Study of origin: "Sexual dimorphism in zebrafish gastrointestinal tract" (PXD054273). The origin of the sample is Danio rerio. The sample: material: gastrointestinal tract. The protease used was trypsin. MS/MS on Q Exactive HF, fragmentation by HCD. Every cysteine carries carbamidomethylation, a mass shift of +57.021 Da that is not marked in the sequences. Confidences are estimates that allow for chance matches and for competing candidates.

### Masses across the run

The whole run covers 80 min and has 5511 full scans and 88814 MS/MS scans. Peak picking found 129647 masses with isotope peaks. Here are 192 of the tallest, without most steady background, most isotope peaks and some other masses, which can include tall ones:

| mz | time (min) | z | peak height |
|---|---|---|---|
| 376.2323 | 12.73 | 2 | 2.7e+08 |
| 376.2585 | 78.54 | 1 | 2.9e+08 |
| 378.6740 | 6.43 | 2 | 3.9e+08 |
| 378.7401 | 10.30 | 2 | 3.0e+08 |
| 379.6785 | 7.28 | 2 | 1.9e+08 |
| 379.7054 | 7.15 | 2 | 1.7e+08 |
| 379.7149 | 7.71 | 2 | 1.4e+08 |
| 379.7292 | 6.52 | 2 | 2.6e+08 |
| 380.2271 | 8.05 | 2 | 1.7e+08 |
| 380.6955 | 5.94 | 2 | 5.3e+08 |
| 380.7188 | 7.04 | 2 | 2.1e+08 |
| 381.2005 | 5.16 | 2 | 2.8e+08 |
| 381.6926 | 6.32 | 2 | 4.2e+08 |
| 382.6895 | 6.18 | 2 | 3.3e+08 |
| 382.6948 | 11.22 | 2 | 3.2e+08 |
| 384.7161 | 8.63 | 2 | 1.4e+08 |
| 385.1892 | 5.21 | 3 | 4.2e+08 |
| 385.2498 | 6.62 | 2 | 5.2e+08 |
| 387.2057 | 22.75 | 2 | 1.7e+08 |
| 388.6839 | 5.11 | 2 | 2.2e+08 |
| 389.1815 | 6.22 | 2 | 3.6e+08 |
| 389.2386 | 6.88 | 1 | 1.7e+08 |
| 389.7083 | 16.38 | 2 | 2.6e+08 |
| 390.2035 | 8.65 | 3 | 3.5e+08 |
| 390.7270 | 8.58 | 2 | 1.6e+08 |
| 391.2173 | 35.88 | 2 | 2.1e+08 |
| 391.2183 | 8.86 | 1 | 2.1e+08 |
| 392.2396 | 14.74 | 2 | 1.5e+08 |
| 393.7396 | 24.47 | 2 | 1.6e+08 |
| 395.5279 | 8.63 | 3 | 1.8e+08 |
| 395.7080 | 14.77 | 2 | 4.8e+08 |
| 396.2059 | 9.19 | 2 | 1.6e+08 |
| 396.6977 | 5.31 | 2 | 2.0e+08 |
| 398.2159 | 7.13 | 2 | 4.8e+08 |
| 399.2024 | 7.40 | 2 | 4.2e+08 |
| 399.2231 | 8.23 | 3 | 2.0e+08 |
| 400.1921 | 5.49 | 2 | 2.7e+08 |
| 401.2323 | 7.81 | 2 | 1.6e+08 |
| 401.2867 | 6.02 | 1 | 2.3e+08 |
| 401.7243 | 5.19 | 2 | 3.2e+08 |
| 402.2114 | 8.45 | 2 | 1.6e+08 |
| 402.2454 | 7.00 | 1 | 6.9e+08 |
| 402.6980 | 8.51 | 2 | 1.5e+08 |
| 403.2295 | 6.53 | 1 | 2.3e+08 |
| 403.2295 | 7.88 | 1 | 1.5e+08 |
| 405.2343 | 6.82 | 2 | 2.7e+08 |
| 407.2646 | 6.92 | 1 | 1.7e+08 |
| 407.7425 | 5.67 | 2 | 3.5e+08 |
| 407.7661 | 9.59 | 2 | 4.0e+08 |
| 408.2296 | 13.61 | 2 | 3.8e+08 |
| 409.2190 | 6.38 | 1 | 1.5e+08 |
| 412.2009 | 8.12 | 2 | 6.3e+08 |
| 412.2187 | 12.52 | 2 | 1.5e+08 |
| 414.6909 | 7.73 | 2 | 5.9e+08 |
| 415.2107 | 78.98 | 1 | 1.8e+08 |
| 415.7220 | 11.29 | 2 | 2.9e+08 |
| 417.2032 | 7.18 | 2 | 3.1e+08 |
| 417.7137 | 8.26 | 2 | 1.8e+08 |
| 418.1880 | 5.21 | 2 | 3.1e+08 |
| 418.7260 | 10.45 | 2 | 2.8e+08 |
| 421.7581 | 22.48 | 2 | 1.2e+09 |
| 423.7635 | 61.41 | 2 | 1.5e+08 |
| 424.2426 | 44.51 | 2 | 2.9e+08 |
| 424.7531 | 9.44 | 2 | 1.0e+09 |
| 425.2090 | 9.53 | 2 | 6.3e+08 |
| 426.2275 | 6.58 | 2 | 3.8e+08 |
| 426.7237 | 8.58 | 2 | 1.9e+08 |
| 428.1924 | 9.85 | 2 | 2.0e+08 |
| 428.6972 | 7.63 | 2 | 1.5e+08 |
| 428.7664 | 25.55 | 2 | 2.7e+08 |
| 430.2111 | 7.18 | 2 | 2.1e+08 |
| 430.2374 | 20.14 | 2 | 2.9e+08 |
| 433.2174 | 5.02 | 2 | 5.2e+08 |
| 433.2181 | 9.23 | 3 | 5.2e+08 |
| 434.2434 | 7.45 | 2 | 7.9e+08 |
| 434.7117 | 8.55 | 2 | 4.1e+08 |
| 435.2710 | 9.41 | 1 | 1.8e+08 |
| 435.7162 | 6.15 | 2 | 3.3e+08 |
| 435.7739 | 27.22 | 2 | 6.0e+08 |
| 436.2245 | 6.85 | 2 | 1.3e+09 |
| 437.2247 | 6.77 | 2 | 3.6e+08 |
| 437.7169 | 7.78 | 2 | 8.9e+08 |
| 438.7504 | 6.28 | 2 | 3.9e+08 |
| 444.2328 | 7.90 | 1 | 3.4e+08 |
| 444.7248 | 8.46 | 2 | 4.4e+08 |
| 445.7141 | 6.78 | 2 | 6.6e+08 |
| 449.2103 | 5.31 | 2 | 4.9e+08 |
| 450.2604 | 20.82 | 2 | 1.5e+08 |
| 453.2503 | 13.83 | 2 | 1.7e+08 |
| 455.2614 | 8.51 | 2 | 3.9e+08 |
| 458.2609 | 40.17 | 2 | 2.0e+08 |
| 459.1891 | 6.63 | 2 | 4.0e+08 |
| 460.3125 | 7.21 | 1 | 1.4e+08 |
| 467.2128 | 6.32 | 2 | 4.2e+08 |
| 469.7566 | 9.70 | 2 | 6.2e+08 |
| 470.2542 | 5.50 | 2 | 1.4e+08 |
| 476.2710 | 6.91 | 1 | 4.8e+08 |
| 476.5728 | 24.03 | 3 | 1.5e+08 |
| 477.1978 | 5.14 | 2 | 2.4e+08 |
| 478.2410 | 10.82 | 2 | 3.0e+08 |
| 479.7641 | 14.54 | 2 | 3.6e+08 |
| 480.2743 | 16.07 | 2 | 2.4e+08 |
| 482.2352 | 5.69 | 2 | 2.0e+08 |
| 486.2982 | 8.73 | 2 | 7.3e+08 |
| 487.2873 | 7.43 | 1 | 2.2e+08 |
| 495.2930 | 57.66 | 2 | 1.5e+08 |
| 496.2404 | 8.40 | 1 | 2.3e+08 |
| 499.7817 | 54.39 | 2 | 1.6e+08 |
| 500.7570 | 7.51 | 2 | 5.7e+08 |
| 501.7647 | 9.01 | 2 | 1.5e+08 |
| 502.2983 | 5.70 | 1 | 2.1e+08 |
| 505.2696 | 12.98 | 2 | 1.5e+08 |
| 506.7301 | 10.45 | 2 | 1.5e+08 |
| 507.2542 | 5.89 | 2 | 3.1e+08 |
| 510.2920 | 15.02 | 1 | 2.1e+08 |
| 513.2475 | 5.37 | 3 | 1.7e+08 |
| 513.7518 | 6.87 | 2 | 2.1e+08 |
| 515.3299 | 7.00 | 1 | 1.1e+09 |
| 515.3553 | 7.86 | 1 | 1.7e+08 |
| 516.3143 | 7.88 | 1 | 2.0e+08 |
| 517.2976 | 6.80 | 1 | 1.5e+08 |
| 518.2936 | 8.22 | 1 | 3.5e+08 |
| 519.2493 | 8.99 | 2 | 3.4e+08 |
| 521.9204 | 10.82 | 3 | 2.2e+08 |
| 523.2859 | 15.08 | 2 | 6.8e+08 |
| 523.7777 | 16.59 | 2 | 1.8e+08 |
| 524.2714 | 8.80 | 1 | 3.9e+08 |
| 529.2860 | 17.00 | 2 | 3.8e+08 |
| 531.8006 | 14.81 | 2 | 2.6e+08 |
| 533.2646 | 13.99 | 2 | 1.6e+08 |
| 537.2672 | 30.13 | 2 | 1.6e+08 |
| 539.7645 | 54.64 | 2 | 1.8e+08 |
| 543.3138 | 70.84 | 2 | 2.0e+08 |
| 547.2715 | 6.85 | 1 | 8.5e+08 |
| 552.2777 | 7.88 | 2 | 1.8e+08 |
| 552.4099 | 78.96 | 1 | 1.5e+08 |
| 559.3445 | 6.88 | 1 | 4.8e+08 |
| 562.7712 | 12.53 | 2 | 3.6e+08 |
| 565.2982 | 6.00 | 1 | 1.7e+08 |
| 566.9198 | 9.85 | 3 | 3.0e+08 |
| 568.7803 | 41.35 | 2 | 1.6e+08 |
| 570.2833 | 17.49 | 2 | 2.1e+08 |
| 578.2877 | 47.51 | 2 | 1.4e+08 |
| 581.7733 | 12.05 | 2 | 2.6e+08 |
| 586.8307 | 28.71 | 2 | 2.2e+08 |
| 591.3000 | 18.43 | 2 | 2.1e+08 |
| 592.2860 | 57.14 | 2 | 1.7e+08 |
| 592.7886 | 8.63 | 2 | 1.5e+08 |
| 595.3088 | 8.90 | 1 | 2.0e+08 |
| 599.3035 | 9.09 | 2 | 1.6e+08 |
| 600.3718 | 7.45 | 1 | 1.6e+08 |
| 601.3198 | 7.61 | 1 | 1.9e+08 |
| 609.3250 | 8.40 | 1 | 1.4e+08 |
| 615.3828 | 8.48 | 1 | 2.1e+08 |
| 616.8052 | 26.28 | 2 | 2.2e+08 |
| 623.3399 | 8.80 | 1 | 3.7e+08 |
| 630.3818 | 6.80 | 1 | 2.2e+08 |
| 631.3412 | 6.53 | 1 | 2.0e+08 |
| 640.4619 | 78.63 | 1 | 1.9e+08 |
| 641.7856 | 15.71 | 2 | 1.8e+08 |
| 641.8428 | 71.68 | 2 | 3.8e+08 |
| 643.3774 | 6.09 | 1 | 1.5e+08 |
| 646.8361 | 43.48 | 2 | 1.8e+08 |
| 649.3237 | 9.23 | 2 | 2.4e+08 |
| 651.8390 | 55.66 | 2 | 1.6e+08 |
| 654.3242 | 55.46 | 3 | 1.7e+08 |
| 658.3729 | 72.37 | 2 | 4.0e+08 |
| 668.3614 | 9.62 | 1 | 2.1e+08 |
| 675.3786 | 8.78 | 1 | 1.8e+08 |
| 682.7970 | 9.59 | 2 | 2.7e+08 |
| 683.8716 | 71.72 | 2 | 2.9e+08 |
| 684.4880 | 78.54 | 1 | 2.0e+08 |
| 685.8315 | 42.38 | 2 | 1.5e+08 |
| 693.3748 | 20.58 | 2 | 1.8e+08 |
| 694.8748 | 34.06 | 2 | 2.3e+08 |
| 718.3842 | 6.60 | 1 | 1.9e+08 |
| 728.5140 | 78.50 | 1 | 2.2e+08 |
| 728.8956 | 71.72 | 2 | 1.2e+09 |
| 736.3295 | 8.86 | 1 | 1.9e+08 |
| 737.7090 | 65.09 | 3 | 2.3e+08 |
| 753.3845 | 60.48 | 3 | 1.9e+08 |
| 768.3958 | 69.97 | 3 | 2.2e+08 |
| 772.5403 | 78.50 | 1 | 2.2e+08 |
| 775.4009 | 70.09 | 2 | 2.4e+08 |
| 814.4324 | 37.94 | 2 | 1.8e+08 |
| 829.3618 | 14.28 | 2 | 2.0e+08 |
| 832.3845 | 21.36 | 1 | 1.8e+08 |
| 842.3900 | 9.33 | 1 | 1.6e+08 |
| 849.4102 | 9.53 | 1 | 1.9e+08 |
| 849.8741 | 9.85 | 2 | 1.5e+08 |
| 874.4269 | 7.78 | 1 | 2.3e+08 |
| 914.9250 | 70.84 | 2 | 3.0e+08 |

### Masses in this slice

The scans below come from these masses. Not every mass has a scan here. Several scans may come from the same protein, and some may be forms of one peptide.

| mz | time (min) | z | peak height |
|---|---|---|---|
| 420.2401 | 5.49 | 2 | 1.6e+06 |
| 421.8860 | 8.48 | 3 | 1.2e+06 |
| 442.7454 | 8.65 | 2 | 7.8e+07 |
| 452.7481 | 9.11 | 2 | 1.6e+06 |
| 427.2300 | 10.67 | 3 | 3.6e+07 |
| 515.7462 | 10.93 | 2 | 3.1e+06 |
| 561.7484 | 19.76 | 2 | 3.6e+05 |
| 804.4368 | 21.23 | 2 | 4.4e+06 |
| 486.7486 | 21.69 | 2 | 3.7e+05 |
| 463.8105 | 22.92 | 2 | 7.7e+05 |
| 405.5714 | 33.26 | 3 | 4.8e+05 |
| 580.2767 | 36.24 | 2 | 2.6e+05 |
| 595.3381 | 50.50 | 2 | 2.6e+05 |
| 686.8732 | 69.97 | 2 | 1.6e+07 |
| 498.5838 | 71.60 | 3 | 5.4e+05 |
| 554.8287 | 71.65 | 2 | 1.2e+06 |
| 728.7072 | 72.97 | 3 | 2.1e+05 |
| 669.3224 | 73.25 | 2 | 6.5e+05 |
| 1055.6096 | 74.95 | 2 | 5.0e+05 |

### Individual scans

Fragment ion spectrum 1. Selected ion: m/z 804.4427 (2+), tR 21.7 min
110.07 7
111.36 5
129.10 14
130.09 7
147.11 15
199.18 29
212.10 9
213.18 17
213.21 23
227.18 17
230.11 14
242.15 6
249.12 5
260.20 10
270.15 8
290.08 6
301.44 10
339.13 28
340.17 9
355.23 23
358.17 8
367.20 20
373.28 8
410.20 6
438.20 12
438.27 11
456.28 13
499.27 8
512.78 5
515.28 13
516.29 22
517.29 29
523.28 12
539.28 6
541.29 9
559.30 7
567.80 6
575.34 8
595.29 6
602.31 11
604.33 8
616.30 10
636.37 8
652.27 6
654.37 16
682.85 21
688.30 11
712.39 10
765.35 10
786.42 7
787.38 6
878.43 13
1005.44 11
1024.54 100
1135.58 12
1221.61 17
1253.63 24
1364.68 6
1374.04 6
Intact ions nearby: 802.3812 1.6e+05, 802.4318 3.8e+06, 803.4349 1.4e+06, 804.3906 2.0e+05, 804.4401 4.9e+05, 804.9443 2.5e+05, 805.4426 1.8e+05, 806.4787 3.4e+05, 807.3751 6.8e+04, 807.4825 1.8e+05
Assignment: LLQTQPSQHSDIIK (0.99)
From: AP-3 complex subunit beta-1 isoform X1 (ap3b1a, A0AC58ICB1)
Marked peaks:
y1: 147.11
y2: 260.20
y3: 373.28
y5: 575.34
y6: 712.39
y9: 1024.54
y9^2+: 512.78
b2: 227.18
b3: 355.23
b4: 456.28
y1-H2O: 129.10
y1-NH3: 130.09
y10-NH3: 1135.58
y10-H2O^2+: 567.80
y12-NH3: 1364.68
y12-NH3^2+: 682.85
b4-H2O: 438.27
a2: 199.18
int QT-H2O: 212.10
int QT: 230.11
int LQ: 242.15
int QTQ: 358.17
int PSQHSD: 652.27
imm(H): 110.07

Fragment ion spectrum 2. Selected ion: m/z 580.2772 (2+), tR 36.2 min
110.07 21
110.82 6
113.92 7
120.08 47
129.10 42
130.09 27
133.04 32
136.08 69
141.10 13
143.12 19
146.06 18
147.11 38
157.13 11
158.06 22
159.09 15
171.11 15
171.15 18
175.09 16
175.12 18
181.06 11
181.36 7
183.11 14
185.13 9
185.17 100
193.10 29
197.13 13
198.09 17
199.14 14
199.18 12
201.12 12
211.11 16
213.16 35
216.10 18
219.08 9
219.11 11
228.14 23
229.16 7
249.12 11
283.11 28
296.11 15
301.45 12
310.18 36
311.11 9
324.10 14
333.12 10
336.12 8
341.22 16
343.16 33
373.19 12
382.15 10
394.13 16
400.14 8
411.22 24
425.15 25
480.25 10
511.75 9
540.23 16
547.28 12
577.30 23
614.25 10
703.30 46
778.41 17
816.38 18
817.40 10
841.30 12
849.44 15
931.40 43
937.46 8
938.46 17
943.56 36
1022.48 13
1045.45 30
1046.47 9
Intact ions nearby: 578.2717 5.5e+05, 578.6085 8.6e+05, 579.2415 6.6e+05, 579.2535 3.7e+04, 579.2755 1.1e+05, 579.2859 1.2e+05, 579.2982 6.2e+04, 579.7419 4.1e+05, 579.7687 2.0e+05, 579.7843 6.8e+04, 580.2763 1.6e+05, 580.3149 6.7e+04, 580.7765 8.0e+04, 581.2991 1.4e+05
Assignment: LNDIYDDYK isolated at M+1 (0.90)
From: Monocarboxylate transporter 1b isoform X1 (slc16a1b, A0AC58G6H7)
Marked peaks:
y1: 147.11
y2: 310.18
y4: 540.23
y5: 703.30
y6: 816.38
y7: 931.40
y8: 1045.45
b2: 228.14
b3: 343.16
y1-H2O: 129.10
y1-NH3: 130.09
b2-NH3: 211.11
int YDD: 394.13
imm(Y): 136.08

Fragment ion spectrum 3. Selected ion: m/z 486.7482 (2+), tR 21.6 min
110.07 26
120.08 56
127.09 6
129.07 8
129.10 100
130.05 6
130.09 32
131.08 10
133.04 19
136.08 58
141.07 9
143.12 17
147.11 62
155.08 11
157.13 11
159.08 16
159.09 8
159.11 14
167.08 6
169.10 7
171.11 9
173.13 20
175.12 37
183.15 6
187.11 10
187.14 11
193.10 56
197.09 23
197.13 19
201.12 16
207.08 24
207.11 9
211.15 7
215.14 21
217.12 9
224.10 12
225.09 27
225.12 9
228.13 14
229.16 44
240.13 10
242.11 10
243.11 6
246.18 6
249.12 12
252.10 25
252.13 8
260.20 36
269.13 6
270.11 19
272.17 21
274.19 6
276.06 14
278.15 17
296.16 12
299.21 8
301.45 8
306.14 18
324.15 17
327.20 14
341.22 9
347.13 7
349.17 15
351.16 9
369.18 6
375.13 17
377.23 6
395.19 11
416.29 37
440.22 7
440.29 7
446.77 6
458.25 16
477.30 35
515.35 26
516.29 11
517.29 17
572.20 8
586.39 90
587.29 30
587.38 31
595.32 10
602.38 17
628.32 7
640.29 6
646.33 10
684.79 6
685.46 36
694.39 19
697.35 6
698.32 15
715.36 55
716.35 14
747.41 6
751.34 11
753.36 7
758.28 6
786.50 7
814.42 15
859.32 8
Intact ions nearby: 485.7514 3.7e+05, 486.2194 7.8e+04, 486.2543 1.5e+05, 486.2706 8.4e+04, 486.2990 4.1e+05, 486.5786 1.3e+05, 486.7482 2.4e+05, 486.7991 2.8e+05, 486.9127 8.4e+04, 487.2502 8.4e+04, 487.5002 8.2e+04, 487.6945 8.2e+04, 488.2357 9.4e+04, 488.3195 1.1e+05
Assignment: ASVQEWPR (0.90)
From: Post-GPI attachment to proteins inositol deacylase 1 (pgap1, A0ACD6B6J0)
Marked peaks:
y1: 175.12
y2: 272.17
y3: 458.25
y4: 587.29
y5: 715.36
y6: 814.42
b2: 159.08
y5-H2O: 697.35
y5-NH3: 698.32
y5-H2O^2+: 349.17
b2-H2O: 141.07
b3-H2O: 240.13
b4-NH3: 369.18
a2: 131.08
imm(W): 159.09

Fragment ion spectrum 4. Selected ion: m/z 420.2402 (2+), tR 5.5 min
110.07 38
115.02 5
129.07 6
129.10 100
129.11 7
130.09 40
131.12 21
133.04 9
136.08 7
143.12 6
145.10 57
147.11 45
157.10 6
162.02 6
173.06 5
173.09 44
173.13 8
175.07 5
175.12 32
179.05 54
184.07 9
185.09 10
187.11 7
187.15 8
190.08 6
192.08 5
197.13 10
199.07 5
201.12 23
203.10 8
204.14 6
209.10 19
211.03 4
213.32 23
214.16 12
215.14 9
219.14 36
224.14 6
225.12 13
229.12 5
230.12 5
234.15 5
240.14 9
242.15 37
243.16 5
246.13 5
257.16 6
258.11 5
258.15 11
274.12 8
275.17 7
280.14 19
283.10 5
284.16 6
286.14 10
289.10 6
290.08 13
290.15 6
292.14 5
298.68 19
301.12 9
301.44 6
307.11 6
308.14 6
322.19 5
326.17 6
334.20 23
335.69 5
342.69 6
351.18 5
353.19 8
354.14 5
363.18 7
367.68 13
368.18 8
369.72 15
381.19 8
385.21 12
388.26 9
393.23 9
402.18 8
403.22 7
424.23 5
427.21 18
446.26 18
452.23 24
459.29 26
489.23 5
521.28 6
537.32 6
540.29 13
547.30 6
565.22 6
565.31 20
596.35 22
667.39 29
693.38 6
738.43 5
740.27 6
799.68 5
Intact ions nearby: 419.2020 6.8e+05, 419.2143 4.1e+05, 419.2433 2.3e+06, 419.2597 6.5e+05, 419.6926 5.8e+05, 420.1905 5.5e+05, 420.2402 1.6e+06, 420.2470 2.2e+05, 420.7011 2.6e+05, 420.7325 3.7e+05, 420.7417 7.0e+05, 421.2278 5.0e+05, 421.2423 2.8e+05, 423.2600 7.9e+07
Assignment: TAAHAIQK (0.99)
From: AP-3 complex subunit beta-1 isoform X1 (ap3b1a, A0AC58ICB1)
Marked peaks:
y1: 147.11
y2: 275.17
y3: 388.26
y4: 459.29
y5: 596.35
y5^2+: 298.68
y6: 667.39
y6^2+: 334.20
y7: 738.43
y7^2+: 369.72
b2: 173.09
b4: 381.19
b5: 452.23
b6: 565.31
b7: 693.38
y1-H2O: 129.10
y1-NH3: 130.09
y2-H2O: 257.16
y2-NH3: 258.15
b4-H2O: 363.18
b6-H2O: 547.30
a2: 145.10
a4: 353.19
a5: 424.23
int AAH: 280.14
int HAI: 322.19
int AAHA: 351.18
int AHAI: 393.23
imm(H): 110.07

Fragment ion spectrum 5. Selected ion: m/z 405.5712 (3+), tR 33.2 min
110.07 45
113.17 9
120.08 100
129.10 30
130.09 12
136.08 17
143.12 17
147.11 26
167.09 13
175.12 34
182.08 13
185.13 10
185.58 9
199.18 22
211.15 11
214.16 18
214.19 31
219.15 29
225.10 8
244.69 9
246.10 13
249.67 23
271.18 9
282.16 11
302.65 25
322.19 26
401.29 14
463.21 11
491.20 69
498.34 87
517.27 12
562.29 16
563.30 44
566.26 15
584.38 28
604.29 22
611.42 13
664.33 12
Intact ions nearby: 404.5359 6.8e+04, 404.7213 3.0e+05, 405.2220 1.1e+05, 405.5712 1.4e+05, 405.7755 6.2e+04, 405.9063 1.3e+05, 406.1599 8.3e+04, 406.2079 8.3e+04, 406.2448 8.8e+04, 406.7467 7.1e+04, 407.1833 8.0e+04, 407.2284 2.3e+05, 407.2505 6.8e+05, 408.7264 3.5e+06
Assignment: HSEHLLPIIR (0.99)
From: Uncharacterized protein isoform X1 (LOC101882795, A0AC58HXM7)
Marked peaks:
y1: 175.12
y3: 401.29
y4: 498.34
y4^2+: 249.67
y5: 611.42
b2: 225.10
b4: 491.20
b4^2+: 246.10
b5: 604.29
b5^2+: 302.65
y2-NH3: 271.18
a4: 463.21
imm(H): 110.07

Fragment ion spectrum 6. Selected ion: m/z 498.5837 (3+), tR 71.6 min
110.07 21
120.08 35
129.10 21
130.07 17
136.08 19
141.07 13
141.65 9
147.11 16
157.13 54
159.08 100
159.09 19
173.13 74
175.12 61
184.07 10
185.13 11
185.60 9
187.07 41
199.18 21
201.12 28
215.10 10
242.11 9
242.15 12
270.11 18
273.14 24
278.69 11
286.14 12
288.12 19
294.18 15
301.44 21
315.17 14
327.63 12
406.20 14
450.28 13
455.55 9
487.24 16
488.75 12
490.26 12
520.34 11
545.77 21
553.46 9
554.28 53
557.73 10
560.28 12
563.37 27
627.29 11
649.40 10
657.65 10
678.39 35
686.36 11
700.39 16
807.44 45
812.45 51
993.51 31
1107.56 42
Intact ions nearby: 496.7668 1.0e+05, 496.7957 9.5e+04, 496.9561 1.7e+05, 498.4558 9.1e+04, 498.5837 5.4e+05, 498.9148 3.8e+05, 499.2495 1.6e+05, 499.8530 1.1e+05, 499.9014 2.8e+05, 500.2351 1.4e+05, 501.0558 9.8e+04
Assignment: DATVNWEDLFKR (0.99)
From: Uncharacterized protein isoform X1 (LOC101882795, A0AC58HXM7)
Marked peaks:
y1: 175.12
y3: 450.28
y4: 563.37
y5: 678.39
y6: 807.44
y7: 993.51
y8: 1107.56
y8^2+: 554.28
b2: 187.07
b3: 288.12
y7-NH3^2+: 488.75
y8-NH3^2+: 545.77
b3-H2O: 270.11
a2: 159.08
int TV-CO: 173.13
int TV: 201.12
int TVN: 315.17
imm(F): 120.08
imm(W): 159.09

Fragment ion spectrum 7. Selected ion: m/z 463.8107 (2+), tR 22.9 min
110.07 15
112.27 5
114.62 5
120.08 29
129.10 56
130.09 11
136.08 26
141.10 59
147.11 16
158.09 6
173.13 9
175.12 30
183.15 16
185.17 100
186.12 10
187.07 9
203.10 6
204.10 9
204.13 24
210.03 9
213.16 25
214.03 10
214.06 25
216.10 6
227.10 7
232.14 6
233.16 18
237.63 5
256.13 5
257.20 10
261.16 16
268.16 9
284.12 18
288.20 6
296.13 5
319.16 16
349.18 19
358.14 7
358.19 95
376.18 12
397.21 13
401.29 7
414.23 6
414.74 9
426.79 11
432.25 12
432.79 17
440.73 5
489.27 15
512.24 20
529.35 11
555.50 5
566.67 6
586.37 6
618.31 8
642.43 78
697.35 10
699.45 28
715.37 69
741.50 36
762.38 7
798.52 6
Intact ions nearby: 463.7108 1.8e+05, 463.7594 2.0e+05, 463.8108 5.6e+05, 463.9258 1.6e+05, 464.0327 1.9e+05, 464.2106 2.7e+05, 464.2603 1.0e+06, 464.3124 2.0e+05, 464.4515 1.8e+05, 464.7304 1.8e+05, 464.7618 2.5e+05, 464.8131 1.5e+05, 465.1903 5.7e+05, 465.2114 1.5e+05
Assignment: KVLGQILR (0.90)
From: Post-GPI attachment to proteins inositol deacylase 1 (pgap1, A0ACD6B6J0)
Marked peaks:
y1: 175.12
y2: 288.20
y3: 401.29
y4: 529.35
y5: 586.37
y6: 699.45
y7: 798.52
y1-NH3: 158.09

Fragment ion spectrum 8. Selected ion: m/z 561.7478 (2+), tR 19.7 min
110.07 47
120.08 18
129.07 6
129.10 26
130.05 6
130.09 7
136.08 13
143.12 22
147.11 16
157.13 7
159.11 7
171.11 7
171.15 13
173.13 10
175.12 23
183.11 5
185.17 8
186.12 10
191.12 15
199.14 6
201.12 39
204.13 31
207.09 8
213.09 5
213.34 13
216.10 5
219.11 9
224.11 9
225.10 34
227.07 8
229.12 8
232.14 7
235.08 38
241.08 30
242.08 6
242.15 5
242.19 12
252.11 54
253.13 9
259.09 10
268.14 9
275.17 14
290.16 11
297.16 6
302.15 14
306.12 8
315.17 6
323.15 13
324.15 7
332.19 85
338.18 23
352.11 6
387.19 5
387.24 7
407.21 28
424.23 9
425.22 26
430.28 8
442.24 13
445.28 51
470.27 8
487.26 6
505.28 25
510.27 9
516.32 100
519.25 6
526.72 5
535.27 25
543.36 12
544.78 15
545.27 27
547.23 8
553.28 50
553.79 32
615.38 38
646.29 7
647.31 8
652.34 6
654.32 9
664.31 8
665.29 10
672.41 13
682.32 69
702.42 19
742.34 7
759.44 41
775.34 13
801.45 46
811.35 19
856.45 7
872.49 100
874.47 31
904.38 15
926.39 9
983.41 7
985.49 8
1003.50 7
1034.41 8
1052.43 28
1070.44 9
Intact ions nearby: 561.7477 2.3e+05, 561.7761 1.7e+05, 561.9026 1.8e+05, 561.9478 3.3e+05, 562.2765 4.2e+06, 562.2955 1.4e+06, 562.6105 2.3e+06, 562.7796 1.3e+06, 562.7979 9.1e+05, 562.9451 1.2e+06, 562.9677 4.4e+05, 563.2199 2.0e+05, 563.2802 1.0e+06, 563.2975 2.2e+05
Assignment: AFEEVCPDR (0.85)
From: AP-3 complex subunit beta-1 isoform X1 (ap3b1a, A0AC58ICB1)
Marked peaks:
y1: 175.12
y3: 387.19
y4: 547.23
y5: 646.29
y6: 775.34
y7: 904.38
b2: 219.11
y8-NH3: 1034.41
a2: 191.12
imm(F): 120.08

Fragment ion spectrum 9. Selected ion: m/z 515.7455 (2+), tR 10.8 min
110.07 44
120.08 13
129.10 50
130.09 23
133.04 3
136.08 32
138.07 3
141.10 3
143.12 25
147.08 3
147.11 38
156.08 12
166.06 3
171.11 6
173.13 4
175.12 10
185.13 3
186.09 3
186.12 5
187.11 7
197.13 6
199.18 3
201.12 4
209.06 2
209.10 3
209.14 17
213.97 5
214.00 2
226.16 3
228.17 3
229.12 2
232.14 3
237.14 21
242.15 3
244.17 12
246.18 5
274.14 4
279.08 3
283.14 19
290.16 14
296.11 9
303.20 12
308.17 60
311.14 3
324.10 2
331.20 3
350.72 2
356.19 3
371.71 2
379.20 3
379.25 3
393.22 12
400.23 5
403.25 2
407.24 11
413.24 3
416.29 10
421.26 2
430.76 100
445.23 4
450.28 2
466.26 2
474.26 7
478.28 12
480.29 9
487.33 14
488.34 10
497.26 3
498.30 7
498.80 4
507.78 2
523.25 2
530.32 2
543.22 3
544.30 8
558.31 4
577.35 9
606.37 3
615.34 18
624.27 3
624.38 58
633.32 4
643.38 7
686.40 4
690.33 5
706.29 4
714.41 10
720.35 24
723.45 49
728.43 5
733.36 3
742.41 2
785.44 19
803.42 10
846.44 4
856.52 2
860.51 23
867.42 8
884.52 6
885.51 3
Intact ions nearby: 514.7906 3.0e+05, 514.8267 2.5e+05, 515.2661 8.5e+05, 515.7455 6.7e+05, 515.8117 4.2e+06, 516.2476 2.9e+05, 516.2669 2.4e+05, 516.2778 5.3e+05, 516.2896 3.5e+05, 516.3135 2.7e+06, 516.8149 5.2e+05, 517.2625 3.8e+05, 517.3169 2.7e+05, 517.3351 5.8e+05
Assignment: YFSSQSSPK (0.99)
From: Uncharacterized protein LOC541492 (zgc:110843, Q58EB0)
Marked peaks:
y1: 147.11
y2: 244.17
y3: 331.20
y6: 633.32
y7: 720.35
y8: 867.42
b2: 311.14
y1-H2O: 129.10
y1-NH3: 130.09
y2-H2O: 226.16
a2: 283.14
imm(F): 120.08
imm(Y): 136.08
Further peaks fit a co-eluting peptide: AVHVHALGVK/2 at m/z 515.81, with b2 171.11, y2 246.18, y3 303.20, b3 308.17, b4 407.24, y4 416.29, y5 487.33, b5 544.30, b6 615.34, y6 624.38, y7 723.45, b7 728.43, b8 785.44, y8 860.51, b9 884.52

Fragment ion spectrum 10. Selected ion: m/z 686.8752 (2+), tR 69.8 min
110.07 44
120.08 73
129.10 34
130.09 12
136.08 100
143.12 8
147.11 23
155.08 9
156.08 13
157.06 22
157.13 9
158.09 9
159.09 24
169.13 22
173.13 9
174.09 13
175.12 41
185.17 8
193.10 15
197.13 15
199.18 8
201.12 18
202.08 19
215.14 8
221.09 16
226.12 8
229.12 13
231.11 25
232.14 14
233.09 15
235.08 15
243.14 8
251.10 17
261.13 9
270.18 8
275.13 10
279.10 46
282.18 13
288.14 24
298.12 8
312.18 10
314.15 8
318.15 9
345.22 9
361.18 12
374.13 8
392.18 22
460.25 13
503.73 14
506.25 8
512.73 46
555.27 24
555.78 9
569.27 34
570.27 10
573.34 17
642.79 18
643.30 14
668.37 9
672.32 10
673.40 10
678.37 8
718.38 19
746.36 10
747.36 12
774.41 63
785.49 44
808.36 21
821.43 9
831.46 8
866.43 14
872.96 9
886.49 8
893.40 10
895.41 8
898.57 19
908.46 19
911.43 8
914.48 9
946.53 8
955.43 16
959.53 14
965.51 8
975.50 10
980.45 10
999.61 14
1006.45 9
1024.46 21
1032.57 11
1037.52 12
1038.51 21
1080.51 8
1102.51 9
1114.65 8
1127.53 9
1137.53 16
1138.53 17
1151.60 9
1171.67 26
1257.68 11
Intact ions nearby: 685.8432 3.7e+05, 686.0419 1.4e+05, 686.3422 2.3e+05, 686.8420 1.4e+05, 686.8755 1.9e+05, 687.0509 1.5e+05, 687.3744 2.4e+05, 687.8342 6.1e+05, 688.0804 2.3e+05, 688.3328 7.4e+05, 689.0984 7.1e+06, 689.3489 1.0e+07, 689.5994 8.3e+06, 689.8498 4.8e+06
Assignment: NSGDTLVLLVADR (0.90)
From: Pdzk1l protein (pdzk1, Q08BE7)
Marked peaks:
y1: 175.12
y3: 361.18
y4: 460.25
y5: 573.34
y7: 785.49
y8: 898.57
y9: 999.61
y10: 1114.65
y11: 1171.67
b2: 202.08
b4: 374.13
y1-NH3: 158.09
a2: 174.09
precursor-NH3^2+: 678.37

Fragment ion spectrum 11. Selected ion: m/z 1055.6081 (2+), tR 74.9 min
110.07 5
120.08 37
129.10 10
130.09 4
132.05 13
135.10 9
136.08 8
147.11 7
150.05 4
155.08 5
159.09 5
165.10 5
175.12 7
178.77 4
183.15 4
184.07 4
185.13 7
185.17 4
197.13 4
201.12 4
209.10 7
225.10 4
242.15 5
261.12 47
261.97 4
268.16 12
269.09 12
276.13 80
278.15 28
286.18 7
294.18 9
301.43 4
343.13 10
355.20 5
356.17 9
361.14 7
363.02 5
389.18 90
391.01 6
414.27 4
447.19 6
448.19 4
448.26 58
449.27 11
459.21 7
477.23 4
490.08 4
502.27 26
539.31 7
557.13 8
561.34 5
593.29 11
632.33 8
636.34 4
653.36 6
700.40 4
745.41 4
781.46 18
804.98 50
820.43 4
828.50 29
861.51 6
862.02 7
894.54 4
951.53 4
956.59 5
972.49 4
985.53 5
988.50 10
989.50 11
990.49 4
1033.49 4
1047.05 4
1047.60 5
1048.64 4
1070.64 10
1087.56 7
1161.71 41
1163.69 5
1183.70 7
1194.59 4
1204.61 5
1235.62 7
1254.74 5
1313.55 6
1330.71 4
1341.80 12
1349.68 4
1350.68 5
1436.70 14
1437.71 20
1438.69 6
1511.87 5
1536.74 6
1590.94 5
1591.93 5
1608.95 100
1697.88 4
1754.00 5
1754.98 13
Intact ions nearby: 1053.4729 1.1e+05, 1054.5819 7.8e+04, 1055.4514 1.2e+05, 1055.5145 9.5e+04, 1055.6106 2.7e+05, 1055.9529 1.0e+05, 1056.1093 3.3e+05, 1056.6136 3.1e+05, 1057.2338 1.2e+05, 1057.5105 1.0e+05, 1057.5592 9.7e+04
Assignment: [Acetyl]-AFQIPGLSALNKPGLIPGFK (0.99)
From: Uncharacterized protein LOC541492 (zgc:110843, Q58EB0)
Marked peaks:
y1: 147.11
y2: 294.18
y4: 448.26
y5: 561.34
y8: 828.50
y9: 956.59
y10: 1070.64
y11: 1183.70
y12: 1254.74
y13: 1341.80
y15: 1511.87
y16: 1608.95
y16^2+: 804.98
y17^2+: 861.51
b2: 261.12
b3: 389.18
b4: 502.27
y1-H2O: 129.10
y1-NH3: 130.09
y16-H2O: 1590.94
y16-NH3: 1591.93
int PG: 155.08
int AL: 185.13
int LS: 201.12
int QI: 242.15
int IPG: 268.16
int FQ: 276.13
int PGLS: 355.20
imm(F): 120.08

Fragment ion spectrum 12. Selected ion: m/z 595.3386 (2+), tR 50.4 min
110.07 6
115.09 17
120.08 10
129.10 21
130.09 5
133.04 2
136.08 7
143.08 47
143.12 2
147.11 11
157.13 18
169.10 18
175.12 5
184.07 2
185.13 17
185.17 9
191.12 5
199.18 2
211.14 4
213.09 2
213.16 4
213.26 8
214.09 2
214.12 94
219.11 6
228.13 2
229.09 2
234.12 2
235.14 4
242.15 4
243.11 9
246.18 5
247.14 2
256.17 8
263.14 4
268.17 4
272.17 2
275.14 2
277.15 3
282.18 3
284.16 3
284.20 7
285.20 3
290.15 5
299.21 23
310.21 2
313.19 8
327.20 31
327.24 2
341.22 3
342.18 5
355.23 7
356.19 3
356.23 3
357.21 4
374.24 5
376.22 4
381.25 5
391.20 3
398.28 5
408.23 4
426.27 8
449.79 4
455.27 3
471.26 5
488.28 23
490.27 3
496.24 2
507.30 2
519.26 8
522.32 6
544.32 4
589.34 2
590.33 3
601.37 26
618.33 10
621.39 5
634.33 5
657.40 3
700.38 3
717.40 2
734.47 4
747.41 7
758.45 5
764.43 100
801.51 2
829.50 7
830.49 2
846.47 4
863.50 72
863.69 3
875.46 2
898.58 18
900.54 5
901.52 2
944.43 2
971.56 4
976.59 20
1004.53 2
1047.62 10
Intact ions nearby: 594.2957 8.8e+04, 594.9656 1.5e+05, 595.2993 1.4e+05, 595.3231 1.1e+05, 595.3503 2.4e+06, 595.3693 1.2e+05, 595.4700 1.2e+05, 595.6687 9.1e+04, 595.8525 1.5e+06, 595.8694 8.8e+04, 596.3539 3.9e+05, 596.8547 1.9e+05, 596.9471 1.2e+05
Assignment: AFAAATIQAIGR (0.90)
From: AP-3 complex subunit beta-1 isoform X1 (ap3b1a, A0AC58ICB1)
Marked peaks:
y1: 175.12
y5: 544.32
y6: 657.40
y7: 758.45
y8: 829.50
y9: 900.54
y10: 971.56
b2: 219.11
b3: 290.15
a2: 191.12
imm(F): 120.08
Further peaks fit a co-eluting peptide: AAALVYLNQVK/2 at m/z 595.35, with b2 143.08, y1 147.11, b3 214.12, y2 246.18, b4 327.20, y3 374.24, b5 426.27, y4 488.28, b6 589.34, y6 764.43, y7 863.50, y8 976.59, y9 1047.62

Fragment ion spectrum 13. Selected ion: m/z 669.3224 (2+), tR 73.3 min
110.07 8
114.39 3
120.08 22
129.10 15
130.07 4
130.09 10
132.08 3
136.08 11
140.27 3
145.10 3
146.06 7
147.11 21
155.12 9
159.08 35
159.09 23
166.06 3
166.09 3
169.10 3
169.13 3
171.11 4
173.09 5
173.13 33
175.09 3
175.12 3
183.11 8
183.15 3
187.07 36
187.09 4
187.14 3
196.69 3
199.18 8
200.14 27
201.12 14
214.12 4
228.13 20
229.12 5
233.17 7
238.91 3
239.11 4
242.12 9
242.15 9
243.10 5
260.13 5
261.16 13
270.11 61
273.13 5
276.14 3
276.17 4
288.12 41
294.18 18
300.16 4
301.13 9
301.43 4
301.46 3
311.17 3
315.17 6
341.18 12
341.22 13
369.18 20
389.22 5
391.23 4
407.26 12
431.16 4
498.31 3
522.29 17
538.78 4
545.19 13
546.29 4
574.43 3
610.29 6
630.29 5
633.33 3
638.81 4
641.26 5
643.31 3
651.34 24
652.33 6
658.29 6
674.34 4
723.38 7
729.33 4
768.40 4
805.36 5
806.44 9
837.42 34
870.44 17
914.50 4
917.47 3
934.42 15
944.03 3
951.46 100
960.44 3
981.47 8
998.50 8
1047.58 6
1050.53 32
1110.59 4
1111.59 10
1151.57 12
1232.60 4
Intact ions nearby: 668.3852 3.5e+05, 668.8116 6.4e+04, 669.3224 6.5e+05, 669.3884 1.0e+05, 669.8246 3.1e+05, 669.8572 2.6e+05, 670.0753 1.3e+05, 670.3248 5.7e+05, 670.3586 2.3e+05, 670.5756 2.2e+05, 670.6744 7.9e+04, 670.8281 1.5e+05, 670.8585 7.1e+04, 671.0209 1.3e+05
Against scan 6, this peptide measures about 156.10 Da lighter. Shared peaks include that scan's b2 and b3. Moved by the same mass: that scan's y3 to 294.18 (y2 here), y4 to 407.26 (y3 here), y5 to 522.29 (y4 here), y6 to 651.34 (y5 here), y7 to 837.42 (y6 here).
Assignment: DATVNWEDLFK (0.99)
From: Uncharacterized protein isoform X1 (LOC101882795, A0AC58HXM7)
Marked peaks:
y1: 147.11
y2: 294.18
y3: 407.26
y4: 522.29
y5: 651.34
y6: 837.42
y7: 951.46
y8: 1050.53
y9: 1151.57
b2: 187.07
b3: 288.12
y1-H2O: 129.10
y1-NH3: 130.09
y2-H2O: 276.17
y7-NH3: 934.42
b3-H2O: 270.11
b4-H2O: 369.18
a2: 159.08
a3: 260.13
int AT-CO: 145.10
int AT: 173.09
int TV-CO: 173.13
int TV-H2O: 183.11
int TV: 201.12
int VN: 214.12
int DL: 229.12
int LF-CO: 233.17
int LF: 261.16
int NW-CO: 273.13
int NW: 301.13
int TVN: 315.17
int WED: 431.16
imm(F): 120.08
imm(W): 159.09

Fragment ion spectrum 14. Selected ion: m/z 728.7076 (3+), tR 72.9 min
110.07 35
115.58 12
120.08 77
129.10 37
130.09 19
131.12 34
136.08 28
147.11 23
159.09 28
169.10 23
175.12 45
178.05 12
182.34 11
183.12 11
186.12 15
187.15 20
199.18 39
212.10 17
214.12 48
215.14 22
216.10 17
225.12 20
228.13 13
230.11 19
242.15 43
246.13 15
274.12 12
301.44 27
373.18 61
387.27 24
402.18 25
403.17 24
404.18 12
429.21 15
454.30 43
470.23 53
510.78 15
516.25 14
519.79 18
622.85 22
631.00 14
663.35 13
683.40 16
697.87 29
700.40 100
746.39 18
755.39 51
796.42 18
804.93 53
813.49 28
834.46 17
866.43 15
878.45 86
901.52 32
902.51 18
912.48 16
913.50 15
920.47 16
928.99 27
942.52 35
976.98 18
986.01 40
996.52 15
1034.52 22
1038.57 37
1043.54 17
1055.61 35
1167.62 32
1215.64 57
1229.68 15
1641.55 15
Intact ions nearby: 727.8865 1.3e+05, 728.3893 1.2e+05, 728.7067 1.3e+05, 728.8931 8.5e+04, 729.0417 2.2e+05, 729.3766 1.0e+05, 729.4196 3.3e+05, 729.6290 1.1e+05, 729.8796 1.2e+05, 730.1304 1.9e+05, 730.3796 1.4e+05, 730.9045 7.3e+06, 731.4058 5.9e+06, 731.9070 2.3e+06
Assignment: VNNTFVDNLEHTQVADLVR (0.99)
From: Pdzk1l protein (pdzk1, Q08BE7)
Marked peaks:
y1: 175.12
y3: 387.27
y8: 901.52
y9: 1038.57
y9^2+: 519.79
y10: 1167.62
y12^2+: 697.87
y13^2+: 755.39
y14^2+: 804.93
y15^2+: 878.45
y16^2+: 928.99
y17^2+: 986.01
b2: 214.12
b4: 429.21
y9-H2O^2+: 510.78
y13-H2O^2+: 746.39
y14-NH3^2+: 796.42
y16-NH3^2+: 920.47
y17-H2O^2+: 976.98
y18-NH3^2+: 1034.52
b18-H2O^2+: 996.52
a2: 186.12
imm(H): 110.07
imm(F): 120.08

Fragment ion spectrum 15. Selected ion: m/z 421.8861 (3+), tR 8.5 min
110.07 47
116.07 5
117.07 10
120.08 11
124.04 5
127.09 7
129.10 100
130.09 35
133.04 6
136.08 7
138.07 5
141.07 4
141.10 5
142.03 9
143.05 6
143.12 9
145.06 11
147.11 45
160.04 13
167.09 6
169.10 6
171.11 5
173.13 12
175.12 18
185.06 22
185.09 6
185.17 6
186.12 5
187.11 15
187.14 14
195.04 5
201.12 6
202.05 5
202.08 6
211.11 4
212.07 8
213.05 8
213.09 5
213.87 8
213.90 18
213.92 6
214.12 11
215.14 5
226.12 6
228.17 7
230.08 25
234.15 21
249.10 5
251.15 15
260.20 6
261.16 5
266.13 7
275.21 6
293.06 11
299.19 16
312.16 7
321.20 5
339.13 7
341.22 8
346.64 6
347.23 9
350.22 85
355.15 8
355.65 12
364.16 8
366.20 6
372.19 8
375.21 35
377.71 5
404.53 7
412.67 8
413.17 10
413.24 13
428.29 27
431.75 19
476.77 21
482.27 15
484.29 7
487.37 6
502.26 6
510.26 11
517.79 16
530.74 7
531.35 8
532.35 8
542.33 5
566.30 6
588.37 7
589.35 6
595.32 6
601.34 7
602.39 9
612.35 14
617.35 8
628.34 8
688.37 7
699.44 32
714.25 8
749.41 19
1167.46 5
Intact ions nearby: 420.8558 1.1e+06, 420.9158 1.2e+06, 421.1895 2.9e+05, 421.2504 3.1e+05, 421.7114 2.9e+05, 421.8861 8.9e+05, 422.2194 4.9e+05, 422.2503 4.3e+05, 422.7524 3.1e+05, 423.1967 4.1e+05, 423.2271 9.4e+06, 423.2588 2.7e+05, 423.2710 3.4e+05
Assignment: DNATIHQHLSK (0.99)
From: Lipid droplet-associated hydrolase (ldah, B3DII8)
Marked peaks:
y1: 147.11
y2: 234.15
y3: 347.23
y4: 484.29
y5: 612.35
y6: 749.41
y6^2+: 375.21
y7^2+: 431.75
y8^2+: 482.27
y9^2+: 517.79
b2: 230.08
y1-H2O: 129.10
y1-NH3: 130.09
y5-NH3: 595.32
y6-H2O^2+: 366.20
y10-NH3^2+: 566.30
b2-H2O: 212.07
b2-NH3: 213.05
a2: 202.08
imm(H): 110.07

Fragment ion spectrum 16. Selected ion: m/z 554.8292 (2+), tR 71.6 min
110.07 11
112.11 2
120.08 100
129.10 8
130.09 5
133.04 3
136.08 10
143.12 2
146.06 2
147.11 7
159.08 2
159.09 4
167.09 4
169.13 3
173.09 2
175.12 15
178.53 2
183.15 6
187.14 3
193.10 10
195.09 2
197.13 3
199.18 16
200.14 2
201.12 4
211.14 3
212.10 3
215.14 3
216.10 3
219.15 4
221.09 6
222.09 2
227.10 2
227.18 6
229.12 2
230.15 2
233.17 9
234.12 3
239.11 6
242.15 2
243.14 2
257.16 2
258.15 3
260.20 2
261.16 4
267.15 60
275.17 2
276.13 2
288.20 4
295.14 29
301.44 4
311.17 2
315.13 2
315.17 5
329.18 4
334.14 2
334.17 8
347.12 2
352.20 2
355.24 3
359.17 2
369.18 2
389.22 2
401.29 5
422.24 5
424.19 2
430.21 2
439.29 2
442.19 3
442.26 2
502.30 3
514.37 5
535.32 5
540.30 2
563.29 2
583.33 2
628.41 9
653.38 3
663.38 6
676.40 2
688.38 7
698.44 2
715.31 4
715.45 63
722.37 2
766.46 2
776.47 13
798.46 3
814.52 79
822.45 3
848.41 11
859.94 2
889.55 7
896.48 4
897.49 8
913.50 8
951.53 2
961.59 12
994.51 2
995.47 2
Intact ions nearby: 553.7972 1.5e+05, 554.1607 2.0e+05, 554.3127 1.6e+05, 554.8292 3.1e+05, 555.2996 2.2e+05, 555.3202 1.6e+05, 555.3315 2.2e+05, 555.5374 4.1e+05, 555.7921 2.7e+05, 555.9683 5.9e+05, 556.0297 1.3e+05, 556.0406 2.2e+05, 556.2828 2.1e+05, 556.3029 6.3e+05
Assignment: FFVSNLIIR (0.99)
From: Uncharacterized protein isoform X1 (LOC101882795, A0AC58HXM7)
Marked peaks:
y1: 175.12
y2: 288.20
y3: 401.29
y4: 514.37
y5: 628.41
y6: 715.45
y7: 814.52
y8: 961.59
b2: 295.14
a2: 267.15
int LI-CO: 199.18
int LI: 227.18
int SNL: 315.17
int FVS: 334.17
imm(F): 120.08

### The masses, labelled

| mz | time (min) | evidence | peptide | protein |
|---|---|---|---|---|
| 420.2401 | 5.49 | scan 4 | TAAHAIQK | ap3b1a |
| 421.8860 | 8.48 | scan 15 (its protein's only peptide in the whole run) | DNATIHQHLSK | ldah (rests on one peptide) |
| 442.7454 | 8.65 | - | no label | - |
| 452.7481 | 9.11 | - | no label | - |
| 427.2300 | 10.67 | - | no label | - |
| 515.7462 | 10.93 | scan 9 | YFSSQSSPK | Uncharacterized protein LOC541492 (Q58EB0) |
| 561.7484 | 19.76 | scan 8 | AFEEVCPDR | ap3b1a |
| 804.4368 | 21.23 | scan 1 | LLQTQPSQHSDIIK | ap3b1a |
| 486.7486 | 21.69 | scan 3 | ASVQEWPR | pgap1 |
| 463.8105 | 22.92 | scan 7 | KVLGQILR | pgap1 |
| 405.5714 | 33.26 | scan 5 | HSEHLLPIIR | Uncharacterized protein isoform X1 (A0AC58HXM7) |
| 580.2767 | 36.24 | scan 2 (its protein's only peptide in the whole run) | LNDIYDDYK isolated at M+1 | slc16a1b (rests on one peptide) |
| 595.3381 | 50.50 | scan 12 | AFAAATIQAIGR | ap3b1a |
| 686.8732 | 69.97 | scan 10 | NSGDTLVLLVADR | pdzk1 |
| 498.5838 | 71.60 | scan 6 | DATVNWEDLFKR | Uncharacterized protein isoform X1 (A0AC58HXM7) |
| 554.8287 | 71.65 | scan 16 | FFVSNLIIR | Uncharacterized protein isoform X1 (A0AC58HXM7) |
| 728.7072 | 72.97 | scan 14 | VNNTFVDNLEHTQVADLVR | pdzk1 |
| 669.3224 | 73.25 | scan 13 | DATVNWEDLFK | Uncharacterized protein isoform X1 (A0AC58HXM7) |
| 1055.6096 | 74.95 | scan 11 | [Acetyl]-AFQIPGLSALNKPGLIPGFK | Uncharacterized protein LOC541492 (Q58EB0) |

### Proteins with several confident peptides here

- Scans 1, 4, 8 and 12: 4 peptides of AP-3 complex subunit beta-1 isoform X1 (ap3b1a, A0AC58ICB1). These scans cover residues 182-189, 223-231, 430-441 and 479-492 of its 1116 residues.
- Scans 3 and 7: 2 peptides of Post-GPI attachment to proteins inositol deacylase 1 (pgap1, A0ACD6B6J0). These scans cover residues 582-589 and 680-687 of its 939 residues.
- Scans 5, 6, 13 and 16: 4 peptides of Uncharacterized protein isoform X1 (LOC101882795, A0AC58HXM7). These scans cover residues 490-499, 842-850 and 923-934 of its 1551 residues.
- Scans 9 and 11: 2 peptides of Uncharacterized protein LOC541492 (zgc:110843, Q58EB0). These scans cover residues 2-21 and 47-55 of its 121 residues.
- Scans 10 and 14: 2 peptides of Pdzk1l protein (pdzk1, Q08BE7). These scans cover residues 63-81 and 467-479 of its 559 residues.